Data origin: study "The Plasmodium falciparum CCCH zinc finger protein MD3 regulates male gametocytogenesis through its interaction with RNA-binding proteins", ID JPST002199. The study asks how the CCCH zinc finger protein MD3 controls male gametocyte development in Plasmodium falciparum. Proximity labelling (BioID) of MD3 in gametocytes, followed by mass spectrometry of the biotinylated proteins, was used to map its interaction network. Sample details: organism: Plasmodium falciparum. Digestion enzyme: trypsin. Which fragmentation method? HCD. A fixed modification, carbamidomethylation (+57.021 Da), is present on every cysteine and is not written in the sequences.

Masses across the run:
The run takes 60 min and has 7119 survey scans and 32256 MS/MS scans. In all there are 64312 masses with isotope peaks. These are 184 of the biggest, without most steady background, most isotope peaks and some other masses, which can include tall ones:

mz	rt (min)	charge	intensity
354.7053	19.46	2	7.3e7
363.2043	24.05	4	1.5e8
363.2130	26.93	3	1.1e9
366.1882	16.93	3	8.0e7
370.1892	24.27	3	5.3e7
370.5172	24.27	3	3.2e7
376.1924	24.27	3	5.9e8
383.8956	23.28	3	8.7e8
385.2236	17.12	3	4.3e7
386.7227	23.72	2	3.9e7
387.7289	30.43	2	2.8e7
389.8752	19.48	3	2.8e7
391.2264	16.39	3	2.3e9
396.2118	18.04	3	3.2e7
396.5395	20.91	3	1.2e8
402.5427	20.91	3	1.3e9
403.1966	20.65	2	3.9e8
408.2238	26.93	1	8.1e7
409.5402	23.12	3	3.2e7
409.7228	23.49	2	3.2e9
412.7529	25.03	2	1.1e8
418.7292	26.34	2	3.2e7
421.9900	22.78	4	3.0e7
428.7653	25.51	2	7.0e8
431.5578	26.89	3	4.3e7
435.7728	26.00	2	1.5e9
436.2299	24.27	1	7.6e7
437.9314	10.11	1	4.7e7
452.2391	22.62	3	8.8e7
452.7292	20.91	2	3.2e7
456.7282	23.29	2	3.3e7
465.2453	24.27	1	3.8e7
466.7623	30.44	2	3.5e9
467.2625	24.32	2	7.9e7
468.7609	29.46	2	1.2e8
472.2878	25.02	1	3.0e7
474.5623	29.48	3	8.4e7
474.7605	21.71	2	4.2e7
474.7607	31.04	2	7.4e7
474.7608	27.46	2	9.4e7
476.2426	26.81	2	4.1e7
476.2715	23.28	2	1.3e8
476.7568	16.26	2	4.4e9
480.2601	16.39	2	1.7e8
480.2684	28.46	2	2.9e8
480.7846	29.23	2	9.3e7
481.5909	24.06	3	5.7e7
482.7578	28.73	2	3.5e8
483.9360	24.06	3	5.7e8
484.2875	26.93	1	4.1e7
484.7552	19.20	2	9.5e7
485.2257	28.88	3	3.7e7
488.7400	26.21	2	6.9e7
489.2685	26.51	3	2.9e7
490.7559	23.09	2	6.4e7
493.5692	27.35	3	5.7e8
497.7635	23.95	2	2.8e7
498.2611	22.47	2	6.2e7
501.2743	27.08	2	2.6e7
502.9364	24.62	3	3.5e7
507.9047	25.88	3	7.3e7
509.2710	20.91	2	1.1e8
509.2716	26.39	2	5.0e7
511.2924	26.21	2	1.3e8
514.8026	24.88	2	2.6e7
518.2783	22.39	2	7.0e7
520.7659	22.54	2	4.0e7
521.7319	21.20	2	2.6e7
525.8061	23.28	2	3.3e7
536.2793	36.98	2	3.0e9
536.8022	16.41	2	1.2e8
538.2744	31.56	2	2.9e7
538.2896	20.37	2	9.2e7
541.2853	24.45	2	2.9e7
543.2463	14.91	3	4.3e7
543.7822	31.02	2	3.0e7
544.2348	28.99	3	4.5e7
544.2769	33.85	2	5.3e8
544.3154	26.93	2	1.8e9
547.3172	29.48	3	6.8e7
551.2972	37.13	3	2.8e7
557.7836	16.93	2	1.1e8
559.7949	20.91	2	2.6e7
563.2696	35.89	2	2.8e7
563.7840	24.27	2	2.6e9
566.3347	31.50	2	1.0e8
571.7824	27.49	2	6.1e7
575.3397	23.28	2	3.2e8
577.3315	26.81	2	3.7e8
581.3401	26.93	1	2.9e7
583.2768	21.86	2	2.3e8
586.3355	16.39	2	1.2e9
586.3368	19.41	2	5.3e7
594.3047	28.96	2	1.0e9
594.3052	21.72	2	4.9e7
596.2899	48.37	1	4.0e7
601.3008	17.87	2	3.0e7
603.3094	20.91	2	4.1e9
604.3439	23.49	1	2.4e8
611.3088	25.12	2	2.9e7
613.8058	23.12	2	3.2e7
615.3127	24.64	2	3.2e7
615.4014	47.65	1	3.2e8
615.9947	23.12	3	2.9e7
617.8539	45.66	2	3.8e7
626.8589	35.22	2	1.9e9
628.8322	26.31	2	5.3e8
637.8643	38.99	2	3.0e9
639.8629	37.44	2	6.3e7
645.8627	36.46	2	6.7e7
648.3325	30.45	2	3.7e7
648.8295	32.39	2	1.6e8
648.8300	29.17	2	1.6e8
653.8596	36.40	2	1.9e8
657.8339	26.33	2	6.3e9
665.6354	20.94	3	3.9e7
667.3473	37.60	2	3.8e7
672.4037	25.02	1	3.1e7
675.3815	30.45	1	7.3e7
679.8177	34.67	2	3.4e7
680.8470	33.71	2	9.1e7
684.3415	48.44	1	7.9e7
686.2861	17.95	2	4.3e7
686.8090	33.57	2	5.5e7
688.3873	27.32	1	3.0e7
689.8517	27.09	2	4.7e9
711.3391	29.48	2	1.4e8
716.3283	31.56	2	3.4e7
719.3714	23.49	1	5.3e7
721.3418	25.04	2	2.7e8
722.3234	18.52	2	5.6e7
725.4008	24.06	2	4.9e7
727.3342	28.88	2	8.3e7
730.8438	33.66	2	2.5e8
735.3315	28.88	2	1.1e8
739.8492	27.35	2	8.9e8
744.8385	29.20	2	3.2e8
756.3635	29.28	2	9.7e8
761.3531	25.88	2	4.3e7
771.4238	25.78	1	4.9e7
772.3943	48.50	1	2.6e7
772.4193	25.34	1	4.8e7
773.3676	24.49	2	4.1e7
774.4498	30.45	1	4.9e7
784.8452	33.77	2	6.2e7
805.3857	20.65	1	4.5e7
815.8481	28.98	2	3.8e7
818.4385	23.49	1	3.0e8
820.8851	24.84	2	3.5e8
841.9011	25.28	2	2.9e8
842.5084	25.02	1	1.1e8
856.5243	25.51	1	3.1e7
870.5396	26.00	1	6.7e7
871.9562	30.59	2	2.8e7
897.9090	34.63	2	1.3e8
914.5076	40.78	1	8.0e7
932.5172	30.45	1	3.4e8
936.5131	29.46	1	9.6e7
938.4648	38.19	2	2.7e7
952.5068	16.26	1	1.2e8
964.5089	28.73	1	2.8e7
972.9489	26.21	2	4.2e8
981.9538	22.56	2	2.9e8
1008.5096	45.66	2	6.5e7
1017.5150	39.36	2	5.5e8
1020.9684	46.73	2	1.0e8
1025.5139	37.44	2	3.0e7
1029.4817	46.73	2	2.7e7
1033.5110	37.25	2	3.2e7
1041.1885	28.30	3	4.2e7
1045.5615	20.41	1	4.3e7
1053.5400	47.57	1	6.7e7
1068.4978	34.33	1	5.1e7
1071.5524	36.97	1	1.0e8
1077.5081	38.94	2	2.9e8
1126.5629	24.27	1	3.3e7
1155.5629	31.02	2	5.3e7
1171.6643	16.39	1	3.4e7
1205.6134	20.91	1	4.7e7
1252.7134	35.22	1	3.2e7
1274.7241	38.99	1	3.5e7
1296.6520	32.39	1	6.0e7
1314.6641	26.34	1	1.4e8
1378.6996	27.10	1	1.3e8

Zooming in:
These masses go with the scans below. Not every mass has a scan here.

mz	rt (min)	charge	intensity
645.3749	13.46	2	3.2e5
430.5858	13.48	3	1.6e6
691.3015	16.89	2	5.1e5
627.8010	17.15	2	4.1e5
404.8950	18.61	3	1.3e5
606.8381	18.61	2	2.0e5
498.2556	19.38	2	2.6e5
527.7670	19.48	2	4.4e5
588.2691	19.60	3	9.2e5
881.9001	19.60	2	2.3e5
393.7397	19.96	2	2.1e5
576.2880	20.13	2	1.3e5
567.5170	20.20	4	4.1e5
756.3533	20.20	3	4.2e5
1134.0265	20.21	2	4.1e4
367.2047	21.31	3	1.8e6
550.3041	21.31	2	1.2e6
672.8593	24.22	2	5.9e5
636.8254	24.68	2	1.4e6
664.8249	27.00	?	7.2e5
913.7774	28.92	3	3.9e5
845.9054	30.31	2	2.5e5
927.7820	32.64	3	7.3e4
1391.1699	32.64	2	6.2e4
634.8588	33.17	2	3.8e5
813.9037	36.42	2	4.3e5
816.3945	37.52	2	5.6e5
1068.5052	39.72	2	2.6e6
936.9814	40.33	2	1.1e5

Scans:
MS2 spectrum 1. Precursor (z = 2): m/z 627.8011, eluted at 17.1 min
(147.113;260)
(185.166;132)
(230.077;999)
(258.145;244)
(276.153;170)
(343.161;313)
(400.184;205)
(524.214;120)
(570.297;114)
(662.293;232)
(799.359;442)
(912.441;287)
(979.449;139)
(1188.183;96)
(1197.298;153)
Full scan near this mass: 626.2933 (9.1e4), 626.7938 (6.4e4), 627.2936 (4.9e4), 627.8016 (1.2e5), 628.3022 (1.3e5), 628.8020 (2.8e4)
Marked peaks: 147.11 [y1] | 230.08 [b2] | 258.15 [y2-H2O] | 276.15 [y2] | 343.16 [b3] | 400.18 [y6++] | 662.29 [y5] | 799.36 [y6] | 912.44 [y7] | 979.45 [b8]
Top candidate: DNIIHEQEEK
Conf.: near certain

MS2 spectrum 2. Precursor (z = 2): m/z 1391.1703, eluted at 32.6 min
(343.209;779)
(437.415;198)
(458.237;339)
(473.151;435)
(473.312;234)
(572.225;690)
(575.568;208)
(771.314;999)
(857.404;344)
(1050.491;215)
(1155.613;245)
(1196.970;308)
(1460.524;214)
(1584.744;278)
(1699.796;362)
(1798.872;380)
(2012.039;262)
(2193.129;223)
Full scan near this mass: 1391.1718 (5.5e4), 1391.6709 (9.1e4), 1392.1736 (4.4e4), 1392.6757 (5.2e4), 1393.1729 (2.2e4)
Marked peaks: 343.21 [y3] | 458.24 [y4] | 473.15 [b4] | 572.23 [b5] | 771.31 [b7] | 857.40 [y9] | 1155.61 [y12] | 1699.80 [y18] | 1798.87 [y19]
Top candidate: (+42.01)-GEEDVQALVVDNGSGNVKAGVAGDDAPR
Conf.: very likely

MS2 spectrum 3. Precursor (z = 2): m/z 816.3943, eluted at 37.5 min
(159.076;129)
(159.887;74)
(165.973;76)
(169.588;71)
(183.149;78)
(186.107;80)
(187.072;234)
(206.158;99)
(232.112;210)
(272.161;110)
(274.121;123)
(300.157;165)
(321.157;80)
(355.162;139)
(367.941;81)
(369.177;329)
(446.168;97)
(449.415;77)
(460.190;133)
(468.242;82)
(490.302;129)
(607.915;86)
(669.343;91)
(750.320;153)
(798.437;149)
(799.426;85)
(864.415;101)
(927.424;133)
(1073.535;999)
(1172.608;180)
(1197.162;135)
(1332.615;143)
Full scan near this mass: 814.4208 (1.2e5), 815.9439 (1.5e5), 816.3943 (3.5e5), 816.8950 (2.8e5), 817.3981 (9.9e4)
Marked peaks: 159.08 [a2] | 187.07 [b2] | 272.16 [a3] | 274.12 [internal IC] | 300.16 [b3] | 460.19 [b4] | 669.34 [internal PILSEE] | 750.32 [y6] | 1073.54 [y9] | 1172.61 [y10] | 1332.62 [y11]
Top candidate: DAICVPILSEEEEK
Conf.: very likely

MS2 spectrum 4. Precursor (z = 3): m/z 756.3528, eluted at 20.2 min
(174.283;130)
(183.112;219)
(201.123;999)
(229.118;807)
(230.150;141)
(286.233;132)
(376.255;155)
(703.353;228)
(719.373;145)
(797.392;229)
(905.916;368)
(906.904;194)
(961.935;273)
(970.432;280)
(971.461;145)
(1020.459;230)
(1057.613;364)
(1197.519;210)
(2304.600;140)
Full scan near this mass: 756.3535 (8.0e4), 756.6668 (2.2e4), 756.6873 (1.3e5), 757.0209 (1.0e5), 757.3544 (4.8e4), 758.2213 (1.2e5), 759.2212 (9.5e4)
Marked peaks: 201.12 [a2] | 229.12 [b2] | 230.15 [internal TK] | 376.26 [y3] | 703.35 [y12++] | 719.37 [y6] | 797.39 [y14++] | 905.92 [y16++] | 961.94 [y17-NH3++] | 970.43 [y17++] | 1057.61 [y9]
Top candidate: EVVEGCSTGMCPLKNNDTKK
Conf.: very likely

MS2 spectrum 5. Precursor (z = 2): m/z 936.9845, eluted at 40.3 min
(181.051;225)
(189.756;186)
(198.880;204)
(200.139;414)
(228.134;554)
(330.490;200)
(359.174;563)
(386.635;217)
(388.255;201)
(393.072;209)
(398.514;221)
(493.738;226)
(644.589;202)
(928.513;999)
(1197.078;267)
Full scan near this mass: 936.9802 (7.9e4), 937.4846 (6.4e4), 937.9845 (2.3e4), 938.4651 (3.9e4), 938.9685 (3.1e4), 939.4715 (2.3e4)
Marked peaks: 200.14 [a2] | 228.13 [b2] | 359.17 [b3] | 388.26 [y3] | 928.51 [y8]
Top candidate: NIMLMDNIPQDSLLQK
Conf.: very likely

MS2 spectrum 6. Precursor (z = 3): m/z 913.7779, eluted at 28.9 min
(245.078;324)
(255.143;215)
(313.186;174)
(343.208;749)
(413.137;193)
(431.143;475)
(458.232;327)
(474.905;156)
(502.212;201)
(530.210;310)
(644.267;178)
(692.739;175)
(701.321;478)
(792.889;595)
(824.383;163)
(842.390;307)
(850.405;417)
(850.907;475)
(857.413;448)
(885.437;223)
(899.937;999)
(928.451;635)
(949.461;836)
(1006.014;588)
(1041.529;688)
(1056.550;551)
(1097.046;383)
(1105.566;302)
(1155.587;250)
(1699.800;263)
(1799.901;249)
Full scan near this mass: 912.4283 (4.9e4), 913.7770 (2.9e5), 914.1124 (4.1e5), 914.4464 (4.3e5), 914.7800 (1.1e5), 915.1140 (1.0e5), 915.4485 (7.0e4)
Compared with scan 2, this peptide measures about 42.01 Da lighter. The peaks in common include that scan's y3, y4, y9 and y18. Shifted by that mass: that scan's b4 to 431.14, b5 to 530.21.
Marked peaks: 245.08 [internal ED] | 255.14 [y2-NH3] | 313.19 [internal QAL] | 343.21 [y3] | 431.14 [b4] | 458.23 [y4] | 502.21 [a5] | 530.21 [b5] | 701.32 [y7] | 792.89 [y17++] | 824.38 [b8-H2O] | 842.39 [b8] | 850.41 [y18++] | 850.91 [y18++ isotope] | 857.41 [y9] | 899.94 [y19++] | 928.45 [y10] | 949.46 [y20++] | 1006.01 [y21++] | 1041.53 [y22++] | 1056.55 [y11] | 1097.05 [y23-NH3++] | 1105.57 [y23++] | 1699.80 [y18]
Top candidate: GEEDVQALVVDNGSGNVKAGVAGDDAPR
Conf.: near certain

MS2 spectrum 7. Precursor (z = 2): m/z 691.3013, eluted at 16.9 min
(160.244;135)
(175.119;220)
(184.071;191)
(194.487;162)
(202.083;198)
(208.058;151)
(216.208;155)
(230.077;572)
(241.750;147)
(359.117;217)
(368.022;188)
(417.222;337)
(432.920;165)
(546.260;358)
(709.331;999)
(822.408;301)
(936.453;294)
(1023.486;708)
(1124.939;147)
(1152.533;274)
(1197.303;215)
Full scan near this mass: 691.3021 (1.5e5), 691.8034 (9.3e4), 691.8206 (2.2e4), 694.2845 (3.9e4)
Marked peaks: 175.12 [y1] | 202.08 [a2] | 230.08 [b2] | 359.12 [b3] | 417.22 [y3] | 546.26 [y4] | 709.33 [y5] | 822.41 [y6] | 936.45 [y7] | 1023.49 [y8] | 1152.53 [y9]
Top candidate: NDESNIYENQR
Conf.: near certain

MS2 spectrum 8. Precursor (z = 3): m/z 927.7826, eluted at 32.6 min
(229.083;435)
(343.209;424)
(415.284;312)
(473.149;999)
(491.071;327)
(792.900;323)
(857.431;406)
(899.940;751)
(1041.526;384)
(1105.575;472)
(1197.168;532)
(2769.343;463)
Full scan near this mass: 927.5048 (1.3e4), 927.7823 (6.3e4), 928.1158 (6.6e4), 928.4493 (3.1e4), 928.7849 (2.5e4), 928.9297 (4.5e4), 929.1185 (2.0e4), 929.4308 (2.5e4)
Compared with scan 6, this peptide measures about 42.01 Da heavier. The peaks in common include that scan's y3, y17++, y19++, y22++ and y23++. Moved by the same mass: scan 6's b4 to 473.15.
Marked peaks: 229.08 [b2] | 343.21 [y3] | 473.15 [b4] | 792.90 [y17++] | 899.94 [y19++] | 1041.53 [y22++] | 1105.58 [y23++]
Top candidate: (+42.01)-GEEDVQALVVDNGSGNVKAGVAGDDAPR
Conf.: very likely

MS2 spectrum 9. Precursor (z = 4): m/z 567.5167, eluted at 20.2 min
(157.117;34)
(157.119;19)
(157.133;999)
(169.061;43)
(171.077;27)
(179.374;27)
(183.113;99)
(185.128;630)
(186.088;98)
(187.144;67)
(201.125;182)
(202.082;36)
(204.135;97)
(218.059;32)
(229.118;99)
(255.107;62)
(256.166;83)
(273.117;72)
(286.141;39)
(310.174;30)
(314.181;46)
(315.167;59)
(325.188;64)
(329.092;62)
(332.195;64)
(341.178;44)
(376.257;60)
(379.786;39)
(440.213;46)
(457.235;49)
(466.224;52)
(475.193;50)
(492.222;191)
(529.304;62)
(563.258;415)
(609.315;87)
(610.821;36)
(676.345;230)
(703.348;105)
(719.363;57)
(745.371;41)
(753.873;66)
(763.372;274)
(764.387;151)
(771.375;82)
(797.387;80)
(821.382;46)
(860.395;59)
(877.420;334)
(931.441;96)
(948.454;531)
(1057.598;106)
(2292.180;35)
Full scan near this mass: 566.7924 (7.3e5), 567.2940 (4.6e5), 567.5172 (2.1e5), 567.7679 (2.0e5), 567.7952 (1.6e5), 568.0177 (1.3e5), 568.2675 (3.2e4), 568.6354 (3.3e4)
The same neutral mass as scan 4, at another charge and at about the same time. The peaks in common include that scan's b2, y3, y6, y9, y12++ and y14++.
Marked peaks: 201.13 [a2] | 229.12 [b2] | 286.14 [internal VEG] | 310.17 [b3-H2O] | 376.26 [y3] | 457.24 [b4] | 529.30 [y9++] | 563.26 [prec-NH3++++] | 609.32 [y10++] | 703.35 [y12++] | 719.36 [y6] | 753.87 [y13++] | 797.39 [y14++] | 1057.60 [y9]
Top candidate: EVVEGCSTGMCPLKNNDTKK
Conf.: near certain

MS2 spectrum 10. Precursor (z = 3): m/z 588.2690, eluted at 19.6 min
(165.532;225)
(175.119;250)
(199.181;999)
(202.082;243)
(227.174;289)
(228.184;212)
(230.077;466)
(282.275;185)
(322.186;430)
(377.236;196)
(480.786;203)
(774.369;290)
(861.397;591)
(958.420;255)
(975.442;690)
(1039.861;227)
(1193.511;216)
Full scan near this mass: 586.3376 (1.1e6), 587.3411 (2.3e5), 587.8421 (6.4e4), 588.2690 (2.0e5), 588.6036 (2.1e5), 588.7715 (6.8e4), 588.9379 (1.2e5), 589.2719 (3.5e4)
Marked peaks: 175.12 [y1] | 199.18 [a2] | 202.08 [internal NS] | 227.17 [b2] | 230.08 [internal ND] | 322.19 [y2] | 774.37 [y6] | 861.40 [y7] | 958.42 [y8-NH3] | 975.44 [y8] | 1193.51 [y10]
Top candidate: IINDNSMNSSNNHFR
Conf.: near certain

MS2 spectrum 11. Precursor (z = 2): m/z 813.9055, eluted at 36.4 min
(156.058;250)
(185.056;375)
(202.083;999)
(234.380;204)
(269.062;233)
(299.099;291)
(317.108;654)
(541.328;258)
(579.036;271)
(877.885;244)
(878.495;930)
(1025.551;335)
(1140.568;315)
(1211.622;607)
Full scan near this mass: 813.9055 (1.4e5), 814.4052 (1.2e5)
Marked peaks: 185.06 [b2-NH3] | 202.08 [b2] | 299.10 [b3-H2O] | 317.11 [b3] | 878.50 [y8] | 1025.55 [y9] | 1211.62 [y11]
Top candidate: NSDVADFPYLTTGVK
Conf.: very likely

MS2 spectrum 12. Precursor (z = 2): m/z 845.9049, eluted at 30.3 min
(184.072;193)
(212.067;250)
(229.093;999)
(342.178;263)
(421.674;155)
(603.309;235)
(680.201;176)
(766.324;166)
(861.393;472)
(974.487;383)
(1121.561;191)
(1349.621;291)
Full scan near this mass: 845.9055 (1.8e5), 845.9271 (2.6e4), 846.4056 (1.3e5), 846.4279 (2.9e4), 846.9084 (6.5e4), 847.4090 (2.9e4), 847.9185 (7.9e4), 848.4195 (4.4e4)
Marked peaks: 212.07 [b2-NH3] | 229.09 [b2] | 342.18 [b3] | 603.31 [y5] | 861.39 [y7] | 974.49 [y8] | 1349.62 [y11]
Top candidate: NNINNFIEENNIDK
Conf.: very likely

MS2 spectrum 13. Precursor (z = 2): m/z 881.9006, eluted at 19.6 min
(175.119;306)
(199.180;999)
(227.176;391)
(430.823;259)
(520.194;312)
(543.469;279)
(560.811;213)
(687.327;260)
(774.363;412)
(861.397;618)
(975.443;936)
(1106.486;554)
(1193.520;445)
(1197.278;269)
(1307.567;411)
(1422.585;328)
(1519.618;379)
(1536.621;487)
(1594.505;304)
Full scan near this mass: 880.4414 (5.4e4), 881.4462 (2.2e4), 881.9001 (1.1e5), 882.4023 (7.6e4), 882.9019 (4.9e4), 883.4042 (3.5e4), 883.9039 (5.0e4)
Same neutral mass as scan 10, at another charge and at about the same time. Recurring here: that scan's b2, y1, y6, y7, y8 and y10.
Marked peaks: 175.12 [y1] | 199.18 [a2] | 227.18 [b2] | 687.33 [y5] | 774.36 [y6] | 861.40 [y7] | 975.44 [y8] | 1106.49 [y9] | 1193.52 [y10] | 1307.57 [y11] | 1422.59 [y12] | 1519.62 [y13-NH3] | 1536.62 [y13]
Top candidate: IINDNSMNSSNNHFR
Conf.: near certain

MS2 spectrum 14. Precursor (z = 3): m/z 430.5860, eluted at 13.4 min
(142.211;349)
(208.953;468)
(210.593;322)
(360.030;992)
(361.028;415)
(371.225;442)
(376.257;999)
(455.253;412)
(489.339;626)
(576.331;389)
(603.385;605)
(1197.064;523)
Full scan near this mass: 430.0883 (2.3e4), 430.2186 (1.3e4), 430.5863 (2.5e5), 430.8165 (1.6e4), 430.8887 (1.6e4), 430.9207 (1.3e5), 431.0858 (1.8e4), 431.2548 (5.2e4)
Marked peaks: 371.23 [b3] | 376.26 [y3] | 455.25 [b4-NH3] | 489.34 [y4] | 603.39 [y5]
Top candidate: KIETSQNITKK
Conf.: very likely

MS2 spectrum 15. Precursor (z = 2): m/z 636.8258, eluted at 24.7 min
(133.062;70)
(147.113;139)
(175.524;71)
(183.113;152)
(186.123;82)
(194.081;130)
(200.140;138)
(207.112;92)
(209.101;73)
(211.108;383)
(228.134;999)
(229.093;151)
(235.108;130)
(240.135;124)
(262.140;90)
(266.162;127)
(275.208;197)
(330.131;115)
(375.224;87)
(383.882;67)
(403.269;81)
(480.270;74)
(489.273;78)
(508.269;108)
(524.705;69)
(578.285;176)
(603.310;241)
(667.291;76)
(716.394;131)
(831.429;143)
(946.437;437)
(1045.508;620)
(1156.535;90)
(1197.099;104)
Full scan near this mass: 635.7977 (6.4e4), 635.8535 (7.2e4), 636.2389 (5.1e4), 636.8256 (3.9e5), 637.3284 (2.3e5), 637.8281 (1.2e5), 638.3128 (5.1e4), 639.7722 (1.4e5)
Marked peaks: 147.11 [y1] | 200.14 [a2] | 211.11 [b2-NH3] | 228.13 [b2] | 229.09 [internal NN] | 262.14 [y2] | 330.13 [internal VDD] | 375.22 [y3] | 578.29 [y10-H2O++] | 603.31 [y5] | 716.39 [y6] | 1045.51 [y9]
Top candidate: VQVDDINNIDK
Conf.: near certain

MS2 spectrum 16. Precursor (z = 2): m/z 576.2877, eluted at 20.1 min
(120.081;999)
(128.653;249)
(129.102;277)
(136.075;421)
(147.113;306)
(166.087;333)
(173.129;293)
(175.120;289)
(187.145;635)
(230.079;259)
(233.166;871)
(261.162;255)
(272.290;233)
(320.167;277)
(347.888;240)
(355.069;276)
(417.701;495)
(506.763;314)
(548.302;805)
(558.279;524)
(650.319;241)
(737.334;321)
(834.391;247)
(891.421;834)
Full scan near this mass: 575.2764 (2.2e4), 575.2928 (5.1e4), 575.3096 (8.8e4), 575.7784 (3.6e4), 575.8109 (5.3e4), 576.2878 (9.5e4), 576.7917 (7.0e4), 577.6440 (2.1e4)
Marked peaks: 120.08 [immonium F] | 129.10 [y1-H2O] | 147.11 [y1] | 233.17 [a2] | 261.16 [b2] | 417.70 [y8++] | 650.32 [y6] | 737.33 [y7] | 834.39 [y8] | 891.42 [y9]
Top candidate: LFGPSSSNNTK
Conf.: near certain

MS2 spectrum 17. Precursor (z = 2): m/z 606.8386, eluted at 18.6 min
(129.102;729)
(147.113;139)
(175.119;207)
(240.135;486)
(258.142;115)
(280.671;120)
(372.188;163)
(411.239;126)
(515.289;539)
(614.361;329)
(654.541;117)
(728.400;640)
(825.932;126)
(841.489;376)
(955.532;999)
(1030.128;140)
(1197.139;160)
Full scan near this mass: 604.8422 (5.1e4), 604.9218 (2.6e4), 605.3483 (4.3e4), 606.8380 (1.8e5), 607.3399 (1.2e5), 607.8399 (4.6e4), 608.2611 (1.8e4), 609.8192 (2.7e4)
Marked peaks: 175.12 [y1] | 240.14 [b2-H2O] | 258.14 [b2] | 372.19 [b3] | 411.24 [y4-NH3] | 515.29 [y5] | 614.36 [y6] | 728.40 [y7] | 841.49 [y8] | 955.53 [y9]
Top candidate: EKNLNVSGPVR
Conf.: near certain

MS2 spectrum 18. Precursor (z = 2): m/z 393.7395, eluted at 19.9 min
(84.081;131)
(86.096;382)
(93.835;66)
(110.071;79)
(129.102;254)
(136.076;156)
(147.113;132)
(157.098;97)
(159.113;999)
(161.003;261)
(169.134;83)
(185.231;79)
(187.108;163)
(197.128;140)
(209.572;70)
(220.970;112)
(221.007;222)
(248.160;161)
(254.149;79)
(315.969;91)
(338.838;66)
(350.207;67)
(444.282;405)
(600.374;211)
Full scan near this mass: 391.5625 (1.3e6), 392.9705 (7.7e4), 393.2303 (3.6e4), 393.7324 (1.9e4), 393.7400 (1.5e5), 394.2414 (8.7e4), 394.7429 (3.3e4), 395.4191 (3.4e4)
Marked peaks: 84.08 [immonium K-NH3] | 129.10 [y1-H2O] | 147.11 [y1] | 157.10 [internal VG] | 159.11 [a2] | 169.13 [internal VP-CO] | 187.11 [b2] | 197.13 [internal VP] | 248.16 [y2] | 254.15 [internal GVP] | 444.28 [y4] | 600.37 [y6]
Top candidate: SVGVPVTK
Conf.: very likely

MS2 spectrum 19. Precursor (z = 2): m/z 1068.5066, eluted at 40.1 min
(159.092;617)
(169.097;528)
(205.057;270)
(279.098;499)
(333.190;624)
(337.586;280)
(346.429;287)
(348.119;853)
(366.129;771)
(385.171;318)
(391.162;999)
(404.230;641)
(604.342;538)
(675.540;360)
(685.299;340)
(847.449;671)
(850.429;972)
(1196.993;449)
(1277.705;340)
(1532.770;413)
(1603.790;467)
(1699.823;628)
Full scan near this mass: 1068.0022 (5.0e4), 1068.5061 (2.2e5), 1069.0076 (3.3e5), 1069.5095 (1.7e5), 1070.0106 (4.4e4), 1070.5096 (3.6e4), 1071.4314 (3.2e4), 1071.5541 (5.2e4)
Marked peaks: no assignments
Top candidate: no peptide assigned

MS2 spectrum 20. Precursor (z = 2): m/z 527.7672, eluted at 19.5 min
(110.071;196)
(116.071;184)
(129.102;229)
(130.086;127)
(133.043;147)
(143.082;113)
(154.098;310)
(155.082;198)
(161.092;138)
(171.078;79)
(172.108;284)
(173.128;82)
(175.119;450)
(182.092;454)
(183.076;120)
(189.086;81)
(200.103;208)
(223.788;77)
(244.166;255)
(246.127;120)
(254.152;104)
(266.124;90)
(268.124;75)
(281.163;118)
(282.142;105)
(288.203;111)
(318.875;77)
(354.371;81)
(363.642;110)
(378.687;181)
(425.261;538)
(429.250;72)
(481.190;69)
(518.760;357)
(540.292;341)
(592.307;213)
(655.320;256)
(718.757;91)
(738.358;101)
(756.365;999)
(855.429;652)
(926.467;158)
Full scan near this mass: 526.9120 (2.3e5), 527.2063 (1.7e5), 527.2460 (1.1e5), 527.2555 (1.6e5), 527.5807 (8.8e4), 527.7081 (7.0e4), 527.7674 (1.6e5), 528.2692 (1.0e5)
Marked peaks: 110.07 [immonium H] | 172.11 [a2] | 175.12 [y1] | 182.09 [b2-H2O] | 183.08 [b2-NH3] | 200.10 [b2] | 281.16 [b3-H2O] | 282.14 [b3-NH3] | 288.20 [y2] | 378.69 [y6++] | 425.26 [y3] | 518.76 [prec-H2O++] | 540.29 [y4] | 655.32 [y5] | 738.36 [y6-H2O] | 756.37 [y6] | 855.43 [y7] | 926.47 [y8]
Top candidate: QAVTDDHIR
Conf.: near certain

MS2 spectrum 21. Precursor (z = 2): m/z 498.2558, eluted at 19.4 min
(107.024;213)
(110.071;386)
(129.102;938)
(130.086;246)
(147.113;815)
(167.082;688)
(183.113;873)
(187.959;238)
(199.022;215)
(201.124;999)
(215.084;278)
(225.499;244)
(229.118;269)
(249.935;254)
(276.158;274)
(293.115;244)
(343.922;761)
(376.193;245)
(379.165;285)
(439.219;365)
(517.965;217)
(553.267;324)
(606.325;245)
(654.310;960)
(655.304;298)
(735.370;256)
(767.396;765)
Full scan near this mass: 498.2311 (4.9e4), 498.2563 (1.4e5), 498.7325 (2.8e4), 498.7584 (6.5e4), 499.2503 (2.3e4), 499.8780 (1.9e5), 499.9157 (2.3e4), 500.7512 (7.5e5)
Marked peaks: 129.10 [y1-H2O] | 130.09 [y1-NH3] | 147.11 [y1] | 201.12 [a2] | 229.12 [b2] | 276.16 [y2] | 293.12 [internal YE] | 379.17 [internal TNY] | 439.22 [y3] | 553.27 [y4] | 654.31 [y5] | 767.40 [y6]
Top candidate: EVITNYEK
Conf.: near certain

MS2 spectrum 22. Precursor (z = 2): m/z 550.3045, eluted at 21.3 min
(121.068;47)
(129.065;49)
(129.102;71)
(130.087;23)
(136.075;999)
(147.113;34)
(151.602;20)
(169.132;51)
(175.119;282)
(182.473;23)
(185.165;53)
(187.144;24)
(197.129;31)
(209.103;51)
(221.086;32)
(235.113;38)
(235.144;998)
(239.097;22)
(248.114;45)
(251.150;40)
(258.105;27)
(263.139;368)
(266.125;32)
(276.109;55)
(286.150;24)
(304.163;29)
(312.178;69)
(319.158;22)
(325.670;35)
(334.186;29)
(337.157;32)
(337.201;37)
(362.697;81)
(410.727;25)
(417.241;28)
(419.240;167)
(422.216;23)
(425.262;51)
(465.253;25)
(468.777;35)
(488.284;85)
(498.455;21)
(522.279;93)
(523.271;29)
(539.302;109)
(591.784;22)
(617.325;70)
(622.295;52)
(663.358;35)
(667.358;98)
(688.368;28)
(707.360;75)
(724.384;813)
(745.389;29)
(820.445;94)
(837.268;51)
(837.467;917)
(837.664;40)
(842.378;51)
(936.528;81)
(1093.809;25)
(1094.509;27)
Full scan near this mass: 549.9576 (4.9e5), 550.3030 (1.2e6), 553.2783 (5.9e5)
Marked peaks: 136.08 [immonium Y] | 175.12 [y1] | 235.14 [a2] | 251.15 [internal LH] | 263.14 [b2] | 312.18 [y2] | 325.67 [y5-NH3++] | 334.19 [y5++] | 362.70 [y6++] | 410.73 [y7-NH3++] | 419.24 [y7++] | 425.26 [y3] | 468.78 [y8++] | 522.28 [y4-NH3] | 539.30 [y4] | 667.36 [y5] | 707.36 [y6-NH3] | 724.38 [y6] | 820.45 [y7-NH3] | 837.47 [y7] | 936.53 [y8]
Top candidate: YVIGQNLHR
Conf.: near certain

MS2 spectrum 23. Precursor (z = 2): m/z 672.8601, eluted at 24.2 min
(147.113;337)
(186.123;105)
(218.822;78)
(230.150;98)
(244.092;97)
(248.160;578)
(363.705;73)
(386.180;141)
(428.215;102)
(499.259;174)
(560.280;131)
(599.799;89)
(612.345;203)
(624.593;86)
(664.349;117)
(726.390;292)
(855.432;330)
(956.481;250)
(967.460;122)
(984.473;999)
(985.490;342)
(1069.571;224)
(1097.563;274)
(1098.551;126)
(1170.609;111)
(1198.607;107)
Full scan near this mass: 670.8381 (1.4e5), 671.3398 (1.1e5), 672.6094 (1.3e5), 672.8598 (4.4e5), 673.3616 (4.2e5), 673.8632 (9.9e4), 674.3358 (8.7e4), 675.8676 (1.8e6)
Marked peaks: 147.11 [y1] | 230.15 [y2-H2O] | 244.09 [internal NE] | 248.16 [y2] | 363.71 [b6++] | 386.18 [b3] | 428.22 [b7++] | 499.26 [b4] | 599.80 [b10++] | 612.35 [b5] | 664.35 [prec-NH3++] | 726.39 [b6] | 855.43 [b7] | 956.48 [a8] | 967.46 [b8-NH3] | 984.47 [b8] | 1097.56 [b9] | 1170.61 [y10-H2O] | 1198.61 [b10]
Top candidate: RNDILNEEITK
Conf.: near certain

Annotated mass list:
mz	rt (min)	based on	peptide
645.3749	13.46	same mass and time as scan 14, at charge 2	KIETSQNITKK
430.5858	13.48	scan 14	KIETSQNITKK
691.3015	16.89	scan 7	NDESNIYENQR
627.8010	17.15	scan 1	DNIIHEQEEK
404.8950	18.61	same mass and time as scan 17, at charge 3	EKNLNVSGPVR
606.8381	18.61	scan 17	EKNLNVSGPVR
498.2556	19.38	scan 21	EVITNYEK
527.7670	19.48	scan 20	QAVTDDHIR
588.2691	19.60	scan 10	IINDNSMNSSNNHFR
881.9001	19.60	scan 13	IINDNSMNSSNNHFR
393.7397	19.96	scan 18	SVGVPVTK
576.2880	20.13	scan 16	LFGPSSSNNTK
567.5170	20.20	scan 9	EVVEGCSTGMCPLKNNDTKK
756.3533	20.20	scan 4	EVVEGCSTGMCPLKNNDTKK
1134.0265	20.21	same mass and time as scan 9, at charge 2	EVVEGCSTGMCPLKNNDTKK
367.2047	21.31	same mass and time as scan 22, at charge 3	YVIGQNLHR
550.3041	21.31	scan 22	YVIGQNLHR
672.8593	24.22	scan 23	RNDILNEEITK
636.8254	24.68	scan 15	VQVDDINNIDK
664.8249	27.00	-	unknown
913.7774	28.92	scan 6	GEEDVQALVVDNGSGNVKAGVAGDDAPR
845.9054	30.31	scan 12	NNINNFIEENNIDK
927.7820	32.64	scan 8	(+42.01)-GEEDVQALVVDNGSGNVKAGVAGDDAPR
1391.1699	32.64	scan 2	(+42.01)-GEEDVQALVVDNGSGNVKAGVAGDDAPR
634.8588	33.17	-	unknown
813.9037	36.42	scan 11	NSDVADFPYLTTGVK
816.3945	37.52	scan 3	DAICVPILSEEEEK
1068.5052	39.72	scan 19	unknown
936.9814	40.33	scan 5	NIMLMDNIPQDSLLQK